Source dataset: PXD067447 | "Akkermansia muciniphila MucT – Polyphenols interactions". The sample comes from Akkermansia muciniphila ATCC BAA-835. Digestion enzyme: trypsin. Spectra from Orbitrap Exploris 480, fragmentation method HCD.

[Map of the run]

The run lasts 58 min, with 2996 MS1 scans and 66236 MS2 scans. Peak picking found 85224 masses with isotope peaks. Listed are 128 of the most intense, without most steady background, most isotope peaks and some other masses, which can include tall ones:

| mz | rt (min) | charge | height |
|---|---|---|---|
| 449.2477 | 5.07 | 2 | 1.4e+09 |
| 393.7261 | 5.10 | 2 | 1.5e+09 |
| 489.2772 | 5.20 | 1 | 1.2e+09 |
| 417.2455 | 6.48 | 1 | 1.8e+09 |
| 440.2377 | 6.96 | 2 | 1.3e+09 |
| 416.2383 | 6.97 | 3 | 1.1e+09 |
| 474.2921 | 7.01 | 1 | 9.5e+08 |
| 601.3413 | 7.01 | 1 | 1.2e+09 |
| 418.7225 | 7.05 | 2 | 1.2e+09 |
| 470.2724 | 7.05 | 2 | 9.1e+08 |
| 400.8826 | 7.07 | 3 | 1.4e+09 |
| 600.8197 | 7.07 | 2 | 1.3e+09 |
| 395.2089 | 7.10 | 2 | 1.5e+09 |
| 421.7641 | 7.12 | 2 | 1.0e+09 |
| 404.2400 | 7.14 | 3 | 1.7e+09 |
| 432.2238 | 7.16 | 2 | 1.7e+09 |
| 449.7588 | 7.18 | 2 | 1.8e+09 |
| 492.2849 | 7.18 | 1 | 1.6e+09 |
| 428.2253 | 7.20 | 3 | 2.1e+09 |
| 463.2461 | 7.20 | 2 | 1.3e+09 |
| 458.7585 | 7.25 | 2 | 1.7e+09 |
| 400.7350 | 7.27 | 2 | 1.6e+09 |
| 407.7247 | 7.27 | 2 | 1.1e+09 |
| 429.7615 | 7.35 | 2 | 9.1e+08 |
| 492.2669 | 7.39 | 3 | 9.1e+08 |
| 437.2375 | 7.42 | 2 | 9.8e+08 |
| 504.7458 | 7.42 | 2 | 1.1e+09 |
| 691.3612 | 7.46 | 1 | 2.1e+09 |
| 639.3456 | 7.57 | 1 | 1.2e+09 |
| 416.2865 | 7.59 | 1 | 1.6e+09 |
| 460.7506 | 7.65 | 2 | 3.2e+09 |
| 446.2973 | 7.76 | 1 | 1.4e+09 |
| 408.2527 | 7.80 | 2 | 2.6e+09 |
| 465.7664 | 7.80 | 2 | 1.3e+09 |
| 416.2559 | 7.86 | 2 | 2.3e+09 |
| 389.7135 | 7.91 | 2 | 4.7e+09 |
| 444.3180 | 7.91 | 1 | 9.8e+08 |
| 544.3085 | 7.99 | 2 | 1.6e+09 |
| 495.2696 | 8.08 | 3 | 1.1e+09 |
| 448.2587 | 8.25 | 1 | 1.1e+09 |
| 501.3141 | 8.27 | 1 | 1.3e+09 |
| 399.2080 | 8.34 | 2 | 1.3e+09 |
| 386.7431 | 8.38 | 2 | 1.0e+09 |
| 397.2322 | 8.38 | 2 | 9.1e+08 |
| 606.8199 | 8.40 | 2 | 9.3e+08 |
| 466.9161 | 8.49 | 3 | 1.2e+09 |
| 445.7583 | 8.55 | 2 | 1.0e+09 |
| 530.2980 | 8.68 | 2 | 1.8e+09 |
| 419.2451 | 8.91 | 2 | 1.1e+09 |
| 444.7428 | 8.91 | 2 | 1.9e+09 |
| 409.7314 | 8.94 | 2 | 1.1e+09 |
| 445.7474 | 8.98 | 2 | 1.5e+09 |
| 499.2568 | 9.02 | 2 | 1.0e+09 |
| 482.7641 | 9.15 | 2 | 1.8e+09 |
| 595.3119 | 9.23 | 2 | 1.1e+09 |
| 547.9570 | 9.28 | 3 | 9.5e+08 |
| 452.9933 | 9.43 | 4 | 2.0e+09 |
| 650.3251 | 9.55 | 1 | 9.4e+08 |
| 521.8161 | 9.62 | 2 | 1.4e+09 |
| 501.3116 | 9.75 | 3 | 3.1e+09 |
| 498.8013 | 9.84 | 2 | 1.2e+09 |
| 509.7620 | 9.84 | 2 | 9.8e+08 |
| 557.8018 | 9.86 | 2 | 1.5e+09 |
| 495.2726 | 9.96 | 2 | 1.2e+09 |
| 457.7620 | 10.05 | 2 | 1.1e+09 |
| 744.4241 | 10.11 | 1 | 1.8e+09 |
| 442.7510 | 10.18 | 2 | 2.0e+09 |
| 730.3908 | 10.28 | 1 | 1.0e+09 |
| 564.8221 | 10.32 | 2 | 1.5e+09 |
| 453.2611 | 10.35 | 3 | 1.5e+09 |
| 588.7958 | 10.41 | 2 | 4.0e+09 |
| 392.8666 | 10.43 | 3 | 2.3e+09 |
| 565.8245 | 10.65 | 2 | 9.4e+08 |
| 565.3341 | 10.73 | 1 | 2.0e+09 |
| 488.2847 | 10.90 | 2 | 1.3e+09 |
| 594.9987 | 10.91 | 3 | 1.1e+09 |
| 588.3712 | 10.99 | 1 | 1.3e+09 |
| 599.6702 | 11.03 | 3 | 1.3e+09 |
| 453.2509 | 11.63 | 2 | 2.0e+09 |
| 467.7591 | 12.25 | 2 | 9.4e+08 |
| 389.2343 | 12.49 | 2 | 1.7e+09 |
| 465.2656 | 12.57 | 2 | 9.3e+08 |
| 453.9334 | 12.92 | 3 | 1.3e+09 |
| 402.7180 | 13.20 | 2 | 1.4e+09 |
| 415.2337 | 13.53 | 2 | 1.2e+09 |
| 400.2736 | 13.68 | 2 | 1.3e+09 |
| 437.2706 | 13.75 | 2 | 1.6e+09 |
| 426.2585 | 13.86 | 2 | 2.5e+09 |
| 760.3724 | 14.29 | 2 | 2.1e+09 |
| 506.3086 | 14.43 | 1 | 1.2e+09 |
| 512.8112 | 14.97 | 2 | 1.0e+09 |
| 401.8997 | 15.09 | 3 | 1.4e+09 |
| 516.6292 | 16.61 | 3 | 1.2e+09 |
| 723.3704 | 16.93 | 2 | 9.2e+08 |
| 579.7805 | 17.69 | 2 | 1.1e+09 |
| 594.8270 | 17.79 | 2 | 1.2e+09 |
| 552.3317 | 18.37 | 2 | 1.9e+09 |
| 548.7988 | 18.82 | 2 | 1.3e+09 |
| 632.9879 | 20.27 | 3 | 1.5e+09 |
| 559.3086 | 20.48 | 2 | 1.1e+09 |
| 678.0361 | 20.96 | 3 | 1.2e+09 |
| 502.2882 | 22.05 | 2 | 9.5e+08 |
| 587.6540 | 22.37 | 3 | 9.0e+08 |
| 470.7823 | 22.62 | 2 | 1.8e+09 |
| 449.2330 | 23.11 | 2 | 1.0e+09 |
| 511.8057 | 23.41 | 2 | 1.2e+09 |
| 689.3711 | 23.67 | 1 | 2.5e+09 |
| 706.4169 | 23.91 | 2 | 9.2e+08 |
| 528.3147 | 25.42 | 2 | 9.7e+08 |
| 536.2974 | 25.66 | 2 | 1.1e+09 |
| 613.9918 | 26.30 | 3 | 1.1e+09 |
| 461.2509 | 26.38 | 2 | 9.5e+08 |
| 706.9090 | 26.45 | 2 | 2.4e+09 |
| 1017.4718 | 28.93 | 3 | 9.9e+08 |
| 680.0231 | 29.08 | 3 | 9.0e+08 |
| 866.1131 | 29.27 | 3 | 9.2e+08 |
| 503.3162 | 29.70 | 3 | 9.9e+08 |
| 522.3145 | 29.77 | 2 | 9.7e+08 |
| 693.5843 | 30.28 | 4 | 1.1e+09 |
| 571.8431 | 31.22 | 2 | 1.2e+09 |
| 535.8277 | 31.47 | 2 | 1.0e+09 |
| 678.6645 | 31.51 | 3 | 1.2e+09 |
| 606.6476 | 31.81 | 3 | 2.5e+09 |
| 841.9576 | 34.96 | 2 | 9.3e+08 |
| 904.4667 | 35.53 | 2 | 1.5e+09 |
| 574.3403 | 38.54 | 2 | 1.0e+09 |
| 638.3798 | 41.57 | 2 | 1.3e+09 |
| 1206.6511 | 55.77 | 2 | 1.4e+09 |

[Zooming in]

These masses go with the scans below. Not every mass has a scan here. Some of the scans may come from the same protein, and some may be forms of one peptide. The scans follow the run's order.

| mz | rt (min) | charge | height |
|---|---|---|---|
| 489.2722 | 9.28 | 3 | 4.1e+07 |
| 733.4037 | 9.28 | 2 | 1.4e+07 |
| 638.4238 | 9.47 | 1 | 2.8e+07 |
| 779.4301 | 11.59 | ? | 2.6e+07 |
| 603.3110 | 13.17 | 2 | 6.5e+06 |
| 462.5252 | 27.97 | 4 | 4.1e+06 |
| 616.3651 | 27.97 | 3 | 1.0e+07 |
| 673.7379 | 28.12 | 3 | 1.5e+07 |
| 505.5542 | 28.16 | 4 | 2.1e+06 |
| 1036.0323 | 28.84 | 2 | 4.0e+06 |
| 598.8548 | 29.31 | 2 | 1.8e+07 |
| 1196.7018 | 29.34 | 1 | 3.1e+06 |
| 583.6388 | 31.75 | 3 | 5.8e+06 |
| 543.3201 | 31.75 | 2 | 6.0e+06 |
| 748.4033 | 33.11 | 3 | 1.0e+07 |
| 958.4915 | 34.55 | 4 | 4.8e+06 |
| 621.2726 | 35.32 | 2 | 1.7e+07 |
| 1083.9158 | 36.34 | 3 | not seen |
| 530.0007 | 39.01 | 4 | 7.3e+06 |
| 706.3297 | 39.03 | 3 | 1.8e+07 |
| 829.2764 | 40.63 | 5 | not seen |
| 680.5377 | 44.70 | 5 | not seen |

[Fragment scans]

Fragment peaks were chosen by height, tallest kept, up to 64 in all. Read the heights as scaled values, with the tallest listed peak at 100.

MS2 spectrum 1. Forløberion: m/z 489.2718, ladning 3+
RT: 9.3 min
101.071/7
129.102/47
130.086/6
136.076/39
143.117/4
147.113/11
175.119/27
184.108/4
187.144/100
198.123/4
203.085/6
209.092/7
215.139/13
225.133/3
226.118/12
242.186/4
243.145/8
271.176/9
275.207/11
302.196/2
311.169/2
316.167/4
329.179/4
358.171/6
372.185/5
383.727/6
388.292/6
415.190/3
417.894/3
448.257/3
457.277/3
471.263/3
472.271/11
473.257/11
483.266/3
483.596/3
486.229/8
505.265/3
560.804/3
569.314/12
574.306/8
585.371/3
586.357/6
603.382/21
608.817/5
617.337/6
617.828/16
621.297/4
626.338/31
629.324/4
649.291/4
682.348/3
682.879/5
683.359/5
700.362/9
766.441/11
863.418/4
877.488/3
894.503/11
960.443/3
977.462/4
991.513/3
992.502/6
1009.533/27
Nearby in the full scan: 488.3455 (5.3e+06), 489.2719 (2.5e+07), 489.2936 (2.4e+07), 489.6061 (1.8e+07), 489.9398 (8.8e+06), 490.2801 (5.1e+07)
Call: TINKN[+0.9840]GAYNTLKK - 0.99
Peak assignments: 129.102 y1-H2O+ | 130.086 y1-NH3+ | 136.076 imm(Y) | 147.113 y1+ | 187.144 a2+ | 215.139 b2+ | 242.186 int. LK | 243.145 int. NK | 275.207 y2+ | 302.196 y5++ | 311.169 b3-H2O+ | 329.179 b3+ | 358.171 int. NKN[+0.9840] | 372.185 int. KN[+0.9840]GA | 383.727 y6++ | 388.292 y3+ | 415.190 int. NKN[+0.9840]G | 417.894 y11+++ | 457.277 b4+ | 483.266 prec-H2O+++ | 483.596 prec-NH3+++ | 505.265 y9++ | 560.804 y10-NH3++ | 569.314 y10++ | 585.371 y5-H2O+ | 586.357 y5-NH3+ | 603.382 y5+ | 617.337 y11-H2O++ | 617.828 y11-NH3++ | 626.338 y11++ | 629.324 b6+ | 682.348 b7-H2O+ | 682.879 y12++ | 700.362 b7+ | 766.441 y6+ | 863.418 b8+ | 894.503 y8+ | 960.443 b9-NH3+ | 977.462 b9+ | 991.513 y9-H2O+ | 992.502 y9-NH3+ | 1009.533 y9+

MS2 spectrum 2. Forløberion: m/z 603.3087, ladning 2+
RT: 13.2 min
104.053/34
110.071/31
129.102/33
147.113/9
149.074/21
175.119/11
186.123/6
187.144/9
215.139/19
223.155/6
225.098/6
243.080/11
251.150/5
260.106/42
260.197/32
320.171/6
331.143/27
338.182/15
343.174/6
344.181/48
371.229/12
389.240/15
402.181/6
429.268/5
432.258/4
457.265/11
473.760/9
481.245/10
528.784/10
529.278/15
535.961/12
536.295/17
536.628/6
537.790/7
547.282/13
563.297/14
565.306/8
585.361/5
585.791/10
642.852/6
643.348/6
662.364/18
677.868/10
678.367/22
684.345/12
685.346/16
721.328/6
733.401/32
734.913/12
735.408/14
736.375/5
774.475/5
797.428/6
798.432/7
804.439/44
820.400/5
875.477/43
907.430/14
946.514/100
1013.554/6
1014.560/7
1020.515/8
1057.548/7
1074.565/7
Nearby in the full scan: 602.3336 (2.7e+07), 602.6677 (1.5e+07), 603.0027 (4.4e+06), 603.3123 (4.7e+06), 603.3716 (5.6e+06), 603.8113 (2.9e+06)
Call: MQAAAAVMKER - 0.99
Peak assignments: 104.053 imm(M) | 175.119 y1+ | 243.080 b2-NH3+ | 260.106 b2+ | 331.143 b3+ | 402.181 b4+ | 432.258 y3+ | 473.760 y9++ | 528.784 y10-H2O++ | 529.278 y10-NH3++ | 537.790 y10++ | 563.297 y4+ | 662.364 y5+ | 733.401 y6+ | 804.439 y7+ | 875.477 y8+ | 946.514 y9+ | 1057.548 y10-NH3+ | 1074.565 y10+
Further peaks fit a co-eluting peptide: LSHIANGVSKLHGEVSR/3 at m/z 602.00, with 338.182 b3+ | 547.282 y5+ | 684.345 y6+ | 797.428 y7+

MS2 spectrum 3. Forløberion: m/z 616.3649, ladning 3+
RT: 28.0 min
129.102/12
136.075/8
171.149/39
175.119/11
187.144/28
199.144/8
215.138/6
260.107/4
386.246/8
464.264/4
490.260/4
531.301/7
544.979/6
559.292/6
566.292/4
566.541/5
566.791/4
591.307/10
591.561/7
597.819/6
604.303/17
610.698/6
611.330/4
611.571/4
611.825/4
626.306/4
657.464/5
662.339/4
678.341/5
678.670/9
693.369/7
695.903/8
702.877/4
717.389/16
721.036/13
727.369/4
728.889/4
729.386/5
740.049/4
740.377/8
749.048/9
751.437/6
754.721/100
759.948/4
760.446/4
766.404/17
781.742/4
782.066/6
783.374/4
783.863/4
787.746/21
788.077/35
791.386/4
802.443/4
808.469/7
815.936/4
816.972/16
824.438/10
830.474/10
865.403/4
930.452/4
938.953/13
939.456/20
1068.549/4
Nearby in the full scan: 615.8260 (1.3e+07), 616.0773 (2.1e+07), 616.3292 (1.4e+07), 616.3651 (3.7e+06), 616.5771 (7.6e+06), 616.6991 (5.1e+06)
Compared with scan 1, the neutral mass is about 381.28 Da heavier. Shared peaks include that scan's b2+. Shifted by that mass, divided by the ion's charge: scan 1's y9++ to 695.903 (y13++ here), y10++ to 759.948 (y14++ here), y11++ to 816.972 (y15++ here).
Call: TINKNGAYNTLKKVGLL - 0.90
Peak assignments: 136.075 imm(Y) | 187.144 a2+ | 215.138 b2+ | 657.464 y6+ | 695.903 y13++ | 751.437 y14-NH3++ | 759.948 y14++ | 760.446 y14++ isotope | 816.972 y15++
Further peaks fit a co-eluting peptide: AAAHLPRVDAIGGSSAGVIINSEVR/4 at m/z 615.84, with 175.119 y1+ | 490.260 y4+ | 604.303 y5+ | 717.389 y6+ | 830.474 y7+

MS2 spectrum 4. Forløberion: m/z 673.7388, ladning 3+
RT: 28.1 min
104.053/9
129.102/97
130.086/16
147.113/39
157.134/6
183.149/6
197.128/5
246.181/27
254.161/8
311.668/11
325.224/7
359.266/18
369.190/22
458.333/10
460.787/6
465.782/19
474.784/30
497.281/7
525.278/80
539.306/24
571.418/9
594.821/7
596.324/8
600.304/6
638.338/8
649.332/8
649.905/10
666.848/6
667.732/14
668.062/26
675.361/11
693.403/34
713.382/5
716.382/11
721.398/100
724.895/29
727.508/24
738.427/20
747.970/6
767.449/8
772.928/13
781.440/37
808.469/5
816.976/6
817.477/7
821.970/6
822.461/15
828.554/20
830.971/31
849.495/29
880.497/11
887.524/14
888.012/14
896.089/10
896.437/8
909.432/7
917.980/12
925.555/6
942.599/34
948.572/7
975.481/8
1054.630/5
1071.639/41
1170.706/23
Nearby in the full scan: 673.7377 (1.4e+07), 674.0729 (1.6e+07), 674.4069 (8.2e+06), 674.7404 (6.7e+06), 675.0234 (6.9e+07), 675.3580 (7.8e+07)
Call: RPDGVPVKVENTGVLVLVK - 0.99
Peak assignments: 129.102 y1-H2O+ | 130.086 y1-NH3+ | 147.113 y1+ | 197.128 int. VP | 246.181 y2+ | 254.161 b2+ | 311.668 b6++ | 325.224 int. PVK | 359.266 y3+ | 369.190 b3+ | 458.333 y4+ | 465.782 b9-H2O++ | 474.784 b9++ | 497.281 a5+ | 525.278 b5+ | 539.306 b10++ | 571.418 y5+ | 596.324 b11++ | 638.338 b12-NH3++ | 649.905 y12++ | 666.848 b13-NH3++ | 667.732 prec-H2O+++ | 668.062 prec-NH3+++ | 675.361 b13++ | 693.403 a7+ | 716.382 b14-NH3++ | 721.398 b7+ | 724.895 b14++ | 727.508 y7+ | 747.970 y14++ | 772.928 b15-NH3++ | 781.440 b15++ | 821.970 b16-H2O++ | 822.461 b16-NH3++ | 828.554 y8+ | 830.971 b16++ | 849.495 b8+ | 942.599 y9+ | 1071.639 y10+ | 1170.706 y11+

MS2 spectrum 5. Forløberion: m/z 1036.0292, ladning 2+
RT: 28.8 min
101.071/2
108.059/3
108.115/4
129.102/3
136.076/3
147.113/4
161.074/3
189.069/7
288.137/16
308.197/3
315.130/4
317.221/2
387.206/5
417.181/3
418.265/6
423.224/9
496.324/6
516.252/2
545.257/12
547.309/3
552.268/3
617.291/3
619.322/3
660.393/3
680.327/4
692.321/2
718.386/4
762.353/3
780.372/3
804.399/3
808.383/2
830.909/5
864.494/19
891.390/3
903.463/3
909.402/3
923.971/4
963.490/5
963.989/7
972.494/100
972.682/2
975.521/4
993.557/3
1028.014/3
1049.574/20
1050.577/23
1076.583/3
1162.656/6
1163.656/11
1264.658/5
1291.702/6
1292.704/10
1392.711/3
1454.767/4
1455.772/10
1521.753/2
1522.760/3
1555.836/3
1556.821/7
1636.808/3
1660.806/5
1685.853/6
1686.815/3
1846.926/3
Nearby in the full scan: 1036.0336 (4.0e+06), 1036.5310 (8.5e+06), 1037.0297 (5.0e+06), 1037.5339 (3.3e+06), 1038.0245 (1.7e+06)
Call: GMVVETYEIGQPAAEHLVK - 0.99
Peak assignments: 101.071 imm(Q) | 129.102 y1-H2O+ | 136.076 imm(Y) | 147.113 y1+ | 161.074 a2+ | 189.069 b2+ | 288.137 b3+ | 387.206 b4+ | 496.324 y4+ | 516.252 b5+ | 617.291 b6+ | 619.322 int. PAAEHL | 762.353 b7-H2O+ | 864.494 y8+ | 891.390 b8-H2O+ | 909.402 b8+ | 975.521 y9-NH3+ | 1049.574 y10+ | 1050.577 y10+ isotope | 1162.656 y11+ | 1291.702 y12+ | 1454.767 y13+

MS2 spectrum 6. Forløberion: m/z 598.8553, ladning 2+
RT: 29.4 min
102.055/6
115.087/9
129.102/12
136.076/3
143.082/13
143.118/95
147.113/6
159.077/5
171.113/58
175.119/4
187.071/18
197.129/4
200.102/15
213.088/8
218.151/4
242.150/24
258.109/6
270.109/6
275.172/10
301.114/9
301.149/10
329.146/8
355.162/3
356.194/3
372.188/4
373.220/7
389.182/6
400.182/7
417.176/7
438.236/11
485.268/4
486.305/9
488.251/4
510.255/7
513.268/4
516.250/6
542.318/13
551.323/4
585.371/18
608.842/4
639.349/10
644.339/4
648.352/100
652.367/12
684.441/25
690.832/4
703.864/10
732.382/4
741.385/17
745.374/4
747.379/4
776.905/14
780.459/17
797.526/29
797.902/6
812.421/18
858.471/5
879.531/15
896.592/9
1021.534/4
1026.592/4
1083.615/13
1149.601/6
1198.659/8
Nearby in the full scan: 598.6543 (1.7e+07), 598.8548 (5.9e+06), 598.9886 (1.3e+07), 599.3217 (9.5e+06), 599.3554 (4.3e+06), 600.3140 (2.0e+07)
Call: GGGEVLVVLPTR - 0.99
Peak assignments: 102.055 imm(E) | 175.119 y1+ | 301.114 b4+ | 356.194 y3-NH3+ | 372.188 a5+ | 373.220 y3+ | 400.182 b5+ | 486.305 y4+ | 513.268 b6+ | 585.371 y5+ | 684.441 y6+ | 797.526 y7+ | 896.592 y8+
Further peaks fit a co-eluting peptide: AVAAGEPDGFVKTLYGAK/3 at m/z 598.65, with 147.113 y1+ | 171.113 b2+ | 218.151 y2+ | 242.150 b3+ | 275.172 y3+ | 438.236 y4+ | 551.323 y5+ | 652.367 y6+ | 780.459 y7+ | 879.531 y8+ | 1083.615 y10+

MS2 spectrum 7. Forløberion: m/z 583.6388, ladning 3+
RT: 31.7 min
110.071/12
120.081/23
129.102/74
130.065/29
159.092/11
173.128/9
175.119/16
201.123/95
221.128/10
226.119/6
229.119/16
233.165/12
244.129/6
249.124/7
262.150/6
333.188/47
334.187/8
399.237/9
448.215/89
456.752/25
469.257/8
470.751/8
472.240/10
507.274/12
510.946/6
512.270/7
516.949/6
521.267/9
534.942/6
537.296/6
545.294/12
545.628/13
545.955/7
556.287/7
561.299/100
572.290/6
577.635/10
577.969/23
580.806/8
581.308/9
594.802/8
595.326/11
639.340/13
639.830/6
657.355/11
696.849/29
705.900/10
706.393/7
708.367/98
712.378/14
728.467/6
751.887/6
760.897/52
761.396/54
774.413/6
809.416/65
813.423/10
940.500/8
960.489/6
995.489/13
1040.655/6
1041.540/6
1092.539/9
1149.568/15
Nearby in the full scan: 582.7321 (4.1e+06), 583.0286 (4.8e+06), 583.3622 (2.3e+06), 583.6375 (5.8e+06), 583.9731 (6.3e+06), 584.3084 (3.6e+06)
Call: DLKDKGPWTFIDASR - 0.99
Peak assignments: 120.081 imm(F) | 159.092 imm(W) | 175.119 y1+ | 201.123 a2+ | 221.128 int. TF-CO | 229.119 b2+ | 244.129 int. KD | 249.124 int. TF | 262.150 y2+ | 333.188 y3+ | 448.215 y4+ | 469.257 int. KGPW | 470.751 b8++ | 472.240 b4+ | 512.270 b9-H2O++ | 521.267 b9++ | 545.294 y14+++ | 545.628 y14+++ isotope | 561.299 y5+ | 577.635 prec-H2O+++ | 594.802 b10++ | 639.340 y11++ | 657.355 b6+ | 696.849 y12++ | 708.367 y6+ | 751.887 y13-H2O++ | 760.897 y13++ | 761.396 y13++ isotope | 809.416 y7+ | 995.489 y8+ | 1041.540 b9+ | 1092.539 y9+ | 1149.568 y10+

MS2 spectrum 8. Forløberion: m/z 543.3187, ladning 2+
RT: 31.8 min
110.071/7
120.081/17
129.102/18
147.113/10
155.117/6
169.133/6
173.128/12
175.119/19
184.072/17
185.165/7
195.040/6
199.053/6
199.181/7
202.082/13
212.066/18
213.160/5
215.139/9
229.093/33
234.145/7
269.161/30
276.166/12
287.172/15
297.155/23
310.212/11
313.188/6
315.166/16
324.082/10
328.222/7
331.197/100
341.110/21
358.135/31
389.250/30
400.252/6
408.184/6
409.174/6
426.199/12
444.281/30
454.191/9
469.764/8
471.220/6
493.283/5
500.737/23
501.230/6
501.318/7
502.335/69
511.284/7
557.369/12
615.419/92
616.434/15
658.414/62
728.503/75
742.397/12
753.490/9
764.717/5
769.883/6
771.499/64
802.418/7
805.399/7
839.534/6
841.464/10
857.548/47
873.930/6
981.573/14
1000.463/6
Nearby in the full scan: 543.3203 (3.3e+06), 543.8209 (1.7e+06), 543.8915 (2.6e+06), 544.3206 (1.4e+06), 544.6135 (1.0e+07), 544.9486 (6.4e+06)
Call: NNELLLLTR - 0.99
Peak assignments: 175.119 y1+ | 212.066 b2-NH3+ | 229.093 b2+ | 276.166 y2+ | 310.212 int. LLT-H2O | 328.222 int. LLT | 341.110 b3-NH3+ | 358.135 b3+ | 389.250 y3+ | 454.191 b4-NH3+ | 471.220 b4+ | 502.335 y4+ | 615.419 y5+ | 728.503 y6+ | 839.534 y7-H2O+ | 857.548 y7+
Further peaks fit a co-eluting peptide: GGSILTILPSK/2 at m/z 543.33, with 147.113 y1+ | 202.082 b3+ | 234.145 y2+ | 315.166 b4+ | 331.197 y3+ | 444.281 y4+ | 557.369 y5+ | 658.414 y6+ | 771.499 y7+

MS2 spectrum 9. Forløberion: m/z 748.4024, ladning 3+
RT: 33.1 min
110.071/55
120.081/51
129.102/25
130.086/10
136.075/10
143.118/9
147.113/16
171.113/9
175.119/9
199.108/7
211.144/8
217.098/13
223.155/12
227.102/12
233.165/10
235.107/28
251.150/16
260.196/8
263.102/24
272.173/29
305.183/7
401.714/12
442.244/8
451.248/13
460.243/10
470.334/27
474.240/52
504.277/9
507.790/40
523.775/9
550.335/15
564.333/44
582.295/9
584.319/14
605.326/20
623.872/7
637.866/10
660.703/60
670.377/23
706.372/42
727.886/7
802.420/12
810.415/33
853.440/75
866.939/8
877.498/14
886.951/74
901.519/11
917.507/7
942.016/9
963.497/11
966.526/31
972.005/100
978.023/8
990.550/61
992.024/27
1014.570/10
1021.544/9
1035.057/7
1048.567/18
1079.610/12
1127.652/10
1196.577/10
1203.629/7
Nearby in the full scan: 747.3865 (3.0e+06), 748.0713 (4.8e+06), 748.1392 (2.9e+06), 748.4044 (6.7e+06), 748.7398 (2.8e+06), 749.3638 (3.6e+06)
Call: FDPESFRGKVLIFTTAQSAK selected as M+1 - 0.90
Peak assignments: 120.081 imm(F) | 129.102 y1-H2O+ | 130.086 y1-NH3+ | 147.113 y1+ | 235.107 a2+ | 263.102 b2+ | 305.183 y3+ | 504.277 y5+ | 582.295 b10++ | 605.326 y6+ | 660.703 y18+++ | 706.372 y7+ | 853.440 y8+ | 877.498 y16++ | 942.016 y17++ | 966.526 y9+ | 990.550 y18++ | 1079.610 y10+

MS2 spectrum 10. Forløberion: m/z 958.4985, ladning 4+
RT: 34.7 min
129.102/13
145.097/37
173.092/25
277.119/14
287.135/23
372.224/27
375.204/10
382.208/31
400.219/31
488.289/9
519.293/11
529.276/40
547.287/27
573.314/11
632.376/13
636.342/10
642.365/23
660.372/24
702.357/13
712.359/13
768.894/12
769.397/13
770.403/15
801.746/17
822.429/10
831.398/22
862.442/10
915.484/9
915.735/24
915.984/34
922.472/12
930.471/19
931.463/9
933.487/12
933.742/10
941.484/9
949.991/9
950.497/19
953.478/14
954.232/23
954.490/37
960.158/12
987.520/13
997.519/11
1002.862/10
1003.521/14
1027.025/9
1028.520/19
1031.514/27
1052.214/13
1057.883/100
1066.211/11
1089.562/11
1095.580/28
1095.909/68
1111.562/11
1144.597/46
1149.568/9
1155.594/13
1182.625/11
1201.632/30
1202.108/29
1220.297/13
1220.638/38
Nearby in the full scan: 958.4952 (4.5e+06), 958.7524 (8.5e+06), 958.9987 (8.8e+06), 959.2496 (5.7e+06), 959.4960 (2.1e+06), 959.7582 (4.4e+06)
Call: no confident match
Part of the spectrum fits: TGNLLHLSGGISVNGDDKYFGKVGQELTVEEGQAAAR/4 at m/z 958.49, with 573.314 y6+ | 636.342 b6+ | 702.357 y7+ | 831.398 y8+ | 1031.514 y10+ | 1144.597 y11+

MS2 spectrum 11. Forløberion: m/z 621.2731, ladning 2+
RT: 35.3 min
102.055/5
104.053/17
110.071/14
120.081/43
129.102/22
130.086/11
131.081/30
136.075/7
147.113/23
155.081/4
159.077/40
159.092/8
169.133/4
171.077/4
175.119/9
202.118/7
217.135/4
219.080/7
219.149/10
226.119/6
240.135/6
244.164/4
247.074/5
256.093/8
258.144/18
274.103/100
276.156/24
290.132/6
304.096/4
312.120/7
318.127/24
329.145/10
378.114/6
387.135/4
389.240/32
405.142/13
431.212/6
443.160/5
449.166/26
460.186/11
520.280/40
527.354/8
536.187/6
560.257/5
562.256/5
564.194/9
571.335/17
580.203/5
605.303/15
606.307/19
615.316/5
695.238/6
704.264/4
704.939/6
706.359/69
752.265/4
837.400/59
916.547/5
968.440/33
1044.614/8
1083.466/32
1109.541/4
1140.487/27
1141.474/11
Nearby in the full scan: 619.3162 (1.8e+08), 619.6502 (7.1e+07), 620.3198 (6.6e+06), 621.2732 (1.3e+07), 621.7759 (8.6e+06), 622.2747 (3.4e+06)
Call: TGDMMWMIEK - 0.99
Peak assignments: 102.055 imm(E) | 104.053 imm(M) | 129.102 y1-H2O+ | 130.086 y1-NH3+ | 131.081 a2+ | 147.113 y1+ | 159.077 b2+ | 159.092 imm(W) | 219.080 int. DM-CO | 247.074 int. DM | 256.093 b3-H2O+ | 258.144 y2-H2O+ | 274.103 b3+ | 276.156 y2+ | 290.132 int. MW-CO | 304.096 int. GDM | 318.127 int. MW | 378.114 int. DMM | 387.135 b4-H2O+ | 389.240 y3+ | 405.142 b4+ | 431.212 int. WMI | 449.166 int. MMW | 520.280 y4+ | 536.187 b5+ | 560.257 int. WMIE | 564.194 int. DMMW | 706.359 y5+ | 837.400 y6+ | 968.440 y7+ | 1083.466 y8+ | 1140.487 y9+

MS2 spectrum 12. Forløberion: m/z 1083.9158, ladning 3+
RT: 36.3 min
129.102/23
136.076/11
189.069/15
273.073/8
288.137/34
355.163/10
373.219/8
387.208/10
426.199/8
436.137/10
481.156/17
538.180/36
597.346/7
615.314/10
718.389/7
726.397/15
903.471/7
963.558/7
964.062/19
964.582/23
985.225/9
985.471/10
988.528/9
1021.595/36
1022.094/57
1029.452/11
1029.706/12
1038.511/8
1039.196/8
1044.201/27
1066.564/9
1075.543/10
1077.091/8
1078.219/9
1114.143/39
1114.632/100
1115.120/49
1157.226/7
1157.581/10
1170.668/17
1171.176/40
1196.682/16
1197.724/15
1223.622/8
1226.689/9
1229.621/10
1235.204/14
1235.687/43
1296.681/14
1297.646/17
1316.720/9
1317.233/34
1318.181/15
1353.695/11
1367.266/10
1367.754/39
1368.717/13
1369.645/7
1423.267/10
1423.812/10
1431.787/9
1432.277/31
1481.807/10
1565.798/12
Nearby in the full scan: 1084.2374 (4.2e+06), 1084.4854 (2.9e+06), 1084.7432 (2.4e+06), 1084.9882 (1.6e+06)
Against scan 5, this peptide measures about 1178.68 Da heavier. The peaks in common include scan 5's b2+, b3+ and b4+.
Call: GMVVETYEIGQ[+0.9840]PAAEHLVKGGGEVLVVLPTR - 0.70
Peak assignments: 136.076 imm(Y) | 189.069 b2+ | 288.137 b3+ | 355.163 int. GQ[+0.9840]PA | 373.219 y3+ | 387.208 b4+ | 964.062 y19-H2O++ | 1021.595 y20++ | 1022.094 y20++ isotope | 1075.543 b21-H2O++ | 1077.091 y21-H2O++ | 1078.219 prec-NH3+++ | 1114.632 y22++ | 1171.176 y23++ | 1196.682 y12+ | 1226.689 y24-H2O++ | 1235.687 y24++ | 1317.233 y25++ | 1367.754 y26++ | 1423.267 y27-H2O++ | 1432.277 y27++ | 1481.807 y28++

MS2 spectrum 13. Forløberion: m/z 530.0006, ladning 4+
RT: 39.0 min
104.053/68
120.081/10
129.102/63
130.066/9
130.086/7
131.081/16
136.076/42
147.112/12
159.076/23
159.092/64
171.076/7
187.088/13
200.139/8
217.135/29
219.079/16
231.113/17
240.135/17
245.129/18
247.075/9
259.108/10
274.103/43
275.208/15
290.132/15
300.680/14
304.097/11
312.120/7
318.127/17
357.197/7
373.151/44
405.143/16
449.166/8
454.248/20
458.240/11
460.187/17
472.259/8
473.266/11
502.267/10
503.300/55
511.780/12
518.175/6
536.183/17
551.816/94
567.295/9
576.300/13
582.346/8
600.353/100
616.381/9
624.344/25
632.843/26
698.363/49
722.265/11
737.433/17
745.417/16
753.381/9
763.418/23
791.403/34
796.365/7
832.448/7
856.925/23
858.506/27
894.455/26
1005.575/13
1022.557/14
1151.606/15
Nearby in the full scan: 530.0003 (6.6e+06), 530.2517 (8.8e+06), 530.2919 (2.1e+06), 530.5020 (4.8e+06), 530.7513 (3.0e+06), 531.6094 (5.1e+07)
Against scan 11, this peptide measures about 875.44 Da heavier. The peaks in common include that scan's b2+, b3+, b4+, b5+ and y1+. Shifted by that mass: scan 11's y2+ to 1151.606 (y9+ here).
Call: TGDMMWMIEKMYPPMKK - 0.99
Peak assignments: 104.053 imm(M) | 129.102 y1-H2O+ | 130.086 y1-NH3+ | 131.081 a2+ | 136.076 imm(Y) | 147.112 y1+ | 159.076 b2+ | 159.092 imm(W) | 217.135 int. MI-CO | 219.079 int. DM-CO | 245.129 int. MI | 247.075 int. DM | 274.103 b3+ | 275.208 y2+ | 290.132 int. MW-CO | 300.680 y5++ | 304.097 int. GDM | 318.127 int. MW | 357.197 int. PMK | 405.143 b4+ | 449.166 int. MMW | 454.248 int. PPMK | 502.267 int. MIEK | 503.300 y4+ | 511.780 y8++ | 518.175 b5-H2O+ | 536.183 b5+ | 567.295 y9-H2O++ | 576.300 y9++ | 600.353 y5+ | 632.843 y10++ | 698.363 y11++ | 722.265 b6+ | 763.418 y6+ | 791.403 y12++ | 856.925 y13++ | 894.455 y7+ | 1022.557 y8+ | 1151.606 y9+

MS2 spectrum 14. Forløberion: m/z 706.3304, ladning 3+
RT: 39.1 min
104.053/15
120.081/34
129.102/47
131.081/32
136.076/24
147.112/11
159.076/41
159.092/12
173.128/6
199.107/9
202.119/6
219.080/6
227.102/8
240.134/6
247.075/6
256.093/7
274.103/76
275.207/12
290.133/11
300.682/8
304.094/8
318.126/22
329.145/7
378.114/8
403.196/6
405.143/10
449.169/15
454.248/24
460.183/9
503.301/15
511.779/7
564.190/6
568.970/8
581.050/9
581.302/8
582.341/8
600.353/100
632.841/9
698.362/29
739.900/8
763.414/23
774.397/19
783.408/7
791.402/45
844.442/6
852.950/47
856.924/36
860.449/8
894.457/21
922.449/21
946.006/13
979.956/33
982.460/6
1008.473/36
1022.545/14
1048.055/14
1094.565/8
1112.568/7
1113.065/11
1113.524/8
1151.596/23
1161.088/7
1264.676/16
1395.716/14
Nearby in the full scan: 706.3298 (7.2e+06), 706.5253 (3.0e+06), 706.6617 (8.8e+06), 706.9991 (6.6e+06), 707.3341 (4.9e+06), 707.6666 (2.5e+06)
Same neutral mass as scan 13, in a different charge state and at about the same time. Shared peaks include scan 13's y7+, y8+, y8++, y9+, y10++, y11++, y12++ and y13++.
Call: TGDMMWMIEKMYPPMKK - 0.99
Peak assignments: 104.053 imm(M) | 129.102 y1-H2O+ | 131.081 a2+ | 136.076 imm(Y) | 147.112 y1+ | 159.076 b2+ | 159.092 imm(W) | 219.080 int. DM-CO | 247.075 int. DM | 256.093 b3-H2O+ | 274.103 b3+ | 275.207 y2+ | 290.133 int. MW-CO | 300.682 y5++ | 304.094 int. GDM | 318.126 int. MW | 378.114 int. DMM | 405.143 b4+ | 449.169 int. MMW | 454.248 int. PPMK | 503.301 y4+ | 511.779 y8++ | 564.190 int. DMMW | 600.353 y5+ | 632.841 y10++ | 698.362 y11++ | 763.414 y6+ | 791.402 y12++ | 856.924 y13++ | 894.457 y7+ | 922.449 y14++ | 979.956 y15++ | 1008.473 y16++ | 1022.545 y8+ | 1151.596 y9+ | 1264.676 y10+ | 1395.716 y11+

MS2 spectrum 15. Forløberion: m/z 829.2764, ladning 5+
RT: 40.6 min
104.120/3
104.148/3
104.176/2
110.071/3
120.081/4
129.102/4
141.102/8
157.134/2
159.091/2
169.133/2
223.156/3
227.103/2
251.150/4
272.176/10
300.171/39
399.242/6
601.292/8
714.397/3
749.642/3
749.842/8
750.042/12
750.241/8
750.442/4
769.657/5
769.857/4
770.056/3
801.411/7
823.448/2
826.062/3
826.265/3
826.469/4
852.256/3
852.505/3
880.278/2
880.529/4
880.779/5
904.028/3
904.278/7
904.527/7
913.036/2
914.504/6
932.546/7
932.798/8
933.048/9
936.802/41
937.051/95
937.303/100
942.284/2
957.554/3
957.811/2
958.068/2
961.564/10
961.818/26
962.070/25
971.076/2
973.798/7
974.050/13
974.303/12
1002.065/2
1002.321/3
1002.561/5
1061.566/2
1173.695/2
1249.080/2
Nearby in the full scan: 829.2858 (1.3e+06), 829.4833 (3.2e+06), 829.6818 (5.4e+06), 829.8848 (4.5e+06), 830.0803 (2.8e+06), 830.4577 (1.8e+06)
Call: unidentified

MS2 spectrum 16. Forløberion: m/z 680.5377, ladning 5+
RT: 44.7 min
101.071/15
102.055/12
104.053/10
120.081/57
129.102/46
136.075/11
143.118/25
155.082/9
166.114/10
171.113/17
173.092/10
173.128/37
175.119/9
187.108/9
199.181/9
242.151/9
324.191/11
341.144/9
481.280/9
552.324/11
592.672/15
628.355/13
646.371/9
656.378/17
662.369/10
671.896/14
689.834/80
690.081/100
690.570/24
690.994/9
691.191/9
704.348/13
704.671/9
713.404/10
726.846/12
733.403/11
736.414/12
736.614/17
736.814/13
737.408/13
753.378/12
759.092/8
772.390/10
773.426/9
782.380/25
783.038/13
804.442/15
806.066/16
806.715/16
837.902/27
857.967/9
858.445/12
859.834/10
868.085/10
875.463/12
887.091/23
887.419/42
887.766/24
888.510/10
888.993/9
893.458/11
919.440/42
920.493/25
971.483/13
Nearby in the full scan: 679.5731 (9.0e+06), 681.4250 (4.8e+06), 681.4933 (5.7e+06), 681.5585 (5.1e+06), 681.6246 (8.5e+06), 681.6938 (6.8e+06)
Call: [-17.0265]-QLVSSFPGGEAAFMTTMREK[+42.0106]MQAAAAVMKER - 0.45
Peak assignments: 101.071 imm(Q) | 102.055 imm(E) | 104.053 imm(M) | 120.081 imm(F) | 143.118 imm(K(ac)) | 175.119 y1+ | 324.191 b3+ | 662.369 y5+ | 733.403 y6+ | 782.380 b8-NH3+ | 804.442 y7+ | 858.445 y8-NH3+ | 875.463 y8+

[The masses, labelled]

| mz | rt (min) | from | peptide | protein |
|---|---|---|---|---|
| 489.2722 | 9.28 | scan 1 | TINKN[+0.9840]GAYNTLKK | rpmB |
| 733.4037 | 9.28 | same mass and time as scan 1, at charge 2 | TINKN[+0.9840]GAYNTLKK | rpmB |
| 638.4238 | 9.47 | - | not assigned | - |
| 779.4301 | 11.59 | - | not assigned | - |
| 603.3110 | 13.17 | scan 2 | MQAAAAVMKER | DUF302 domain-containing protein (B2URD6) |
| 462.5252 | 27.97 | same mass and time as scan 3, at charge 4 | TINKNGAYNTLKKVGLL | rpmB |
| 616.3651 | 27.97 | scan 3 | TINKNGAYNTLKKVGLL | rpmB |
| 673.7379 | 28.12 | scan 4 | RPDGVPVKVENTGVLVLVK | DUF302 domain-containing protein (B2URD6) |
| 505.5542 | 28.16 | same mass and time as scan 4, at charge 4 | RPDGVPVKVENTGVLVLVK | DUF302 domain-containing protein (B2URD6) |
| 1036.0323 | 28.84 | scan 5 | GMVVETYEIGQPAAEHLVK | DUF302 domain-containing protein (B2URD6) |
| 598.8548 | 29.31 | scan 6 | GGGEVLVVLPTR | DUF302 domain-containing protein (B2URD6) |
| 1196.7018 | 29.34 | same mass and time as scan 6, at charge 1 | GGGEVLVVLPTR | DUF302 domain-containing protein (B2URD6) |
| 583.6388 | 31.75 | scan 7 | DLKDKGPWTFIDASR | DUF302 domain-containing protein (B2URD6) |
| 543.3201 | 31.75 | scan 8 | NNELLLLTR | ABC transporter permease (B2URA7) |
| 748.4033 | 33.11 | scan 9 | FDPESFRGKVLIFTTAQSAK selected as M+1 | - |
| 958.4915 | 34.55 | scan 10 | not assigned | - |
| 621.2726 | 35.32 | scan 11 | TGDMMWMIEK | DUF302 domain-containing protein (B2URD6) |
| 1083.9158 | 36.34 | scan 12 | GMVVETYEIGQ[+0.9840]PAAEHLVKGGGEVLVVLPTR (uncertain) | DUF302 domain-containing protein (B2URD6), if the peptide is right |
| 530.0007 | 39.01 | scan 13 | TGDMMWMIEKMYPPMKK | DUF302 domain-containing protein (B2URD6) |
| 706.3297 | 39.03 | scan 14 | TGDMMWMIEKMYPPMKK | DUF302 domain-containing protein (B2URD6) |
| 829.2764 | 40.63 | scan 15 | not assigned | - |
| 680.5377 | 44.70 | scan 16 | [-17.0265]-QLVSSFPGGEAAFMTTMREK[+42.0106]MQAAAAVMKER (only a guess) | a variant or close relative of DUF302 domain-containing protein (B2URD6), if the peptide is right |

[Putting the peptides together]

- Scans 1 and 3: 2 peptides of Large ribosomal subunit protein bL28 (rpmB, B2URC9). These scans cover residues 71-87 of its 87 residues.
- Scans 2, 4, 5, 6, 7, 11, 13 and 14: 7 peptides of DUF302 domain-containing protein (Amuc_1196, B2URD6). These scans cover residues 39-55, 76-117 and 124-157 of its 188 residues. Scans 12 and 16 may belong here too.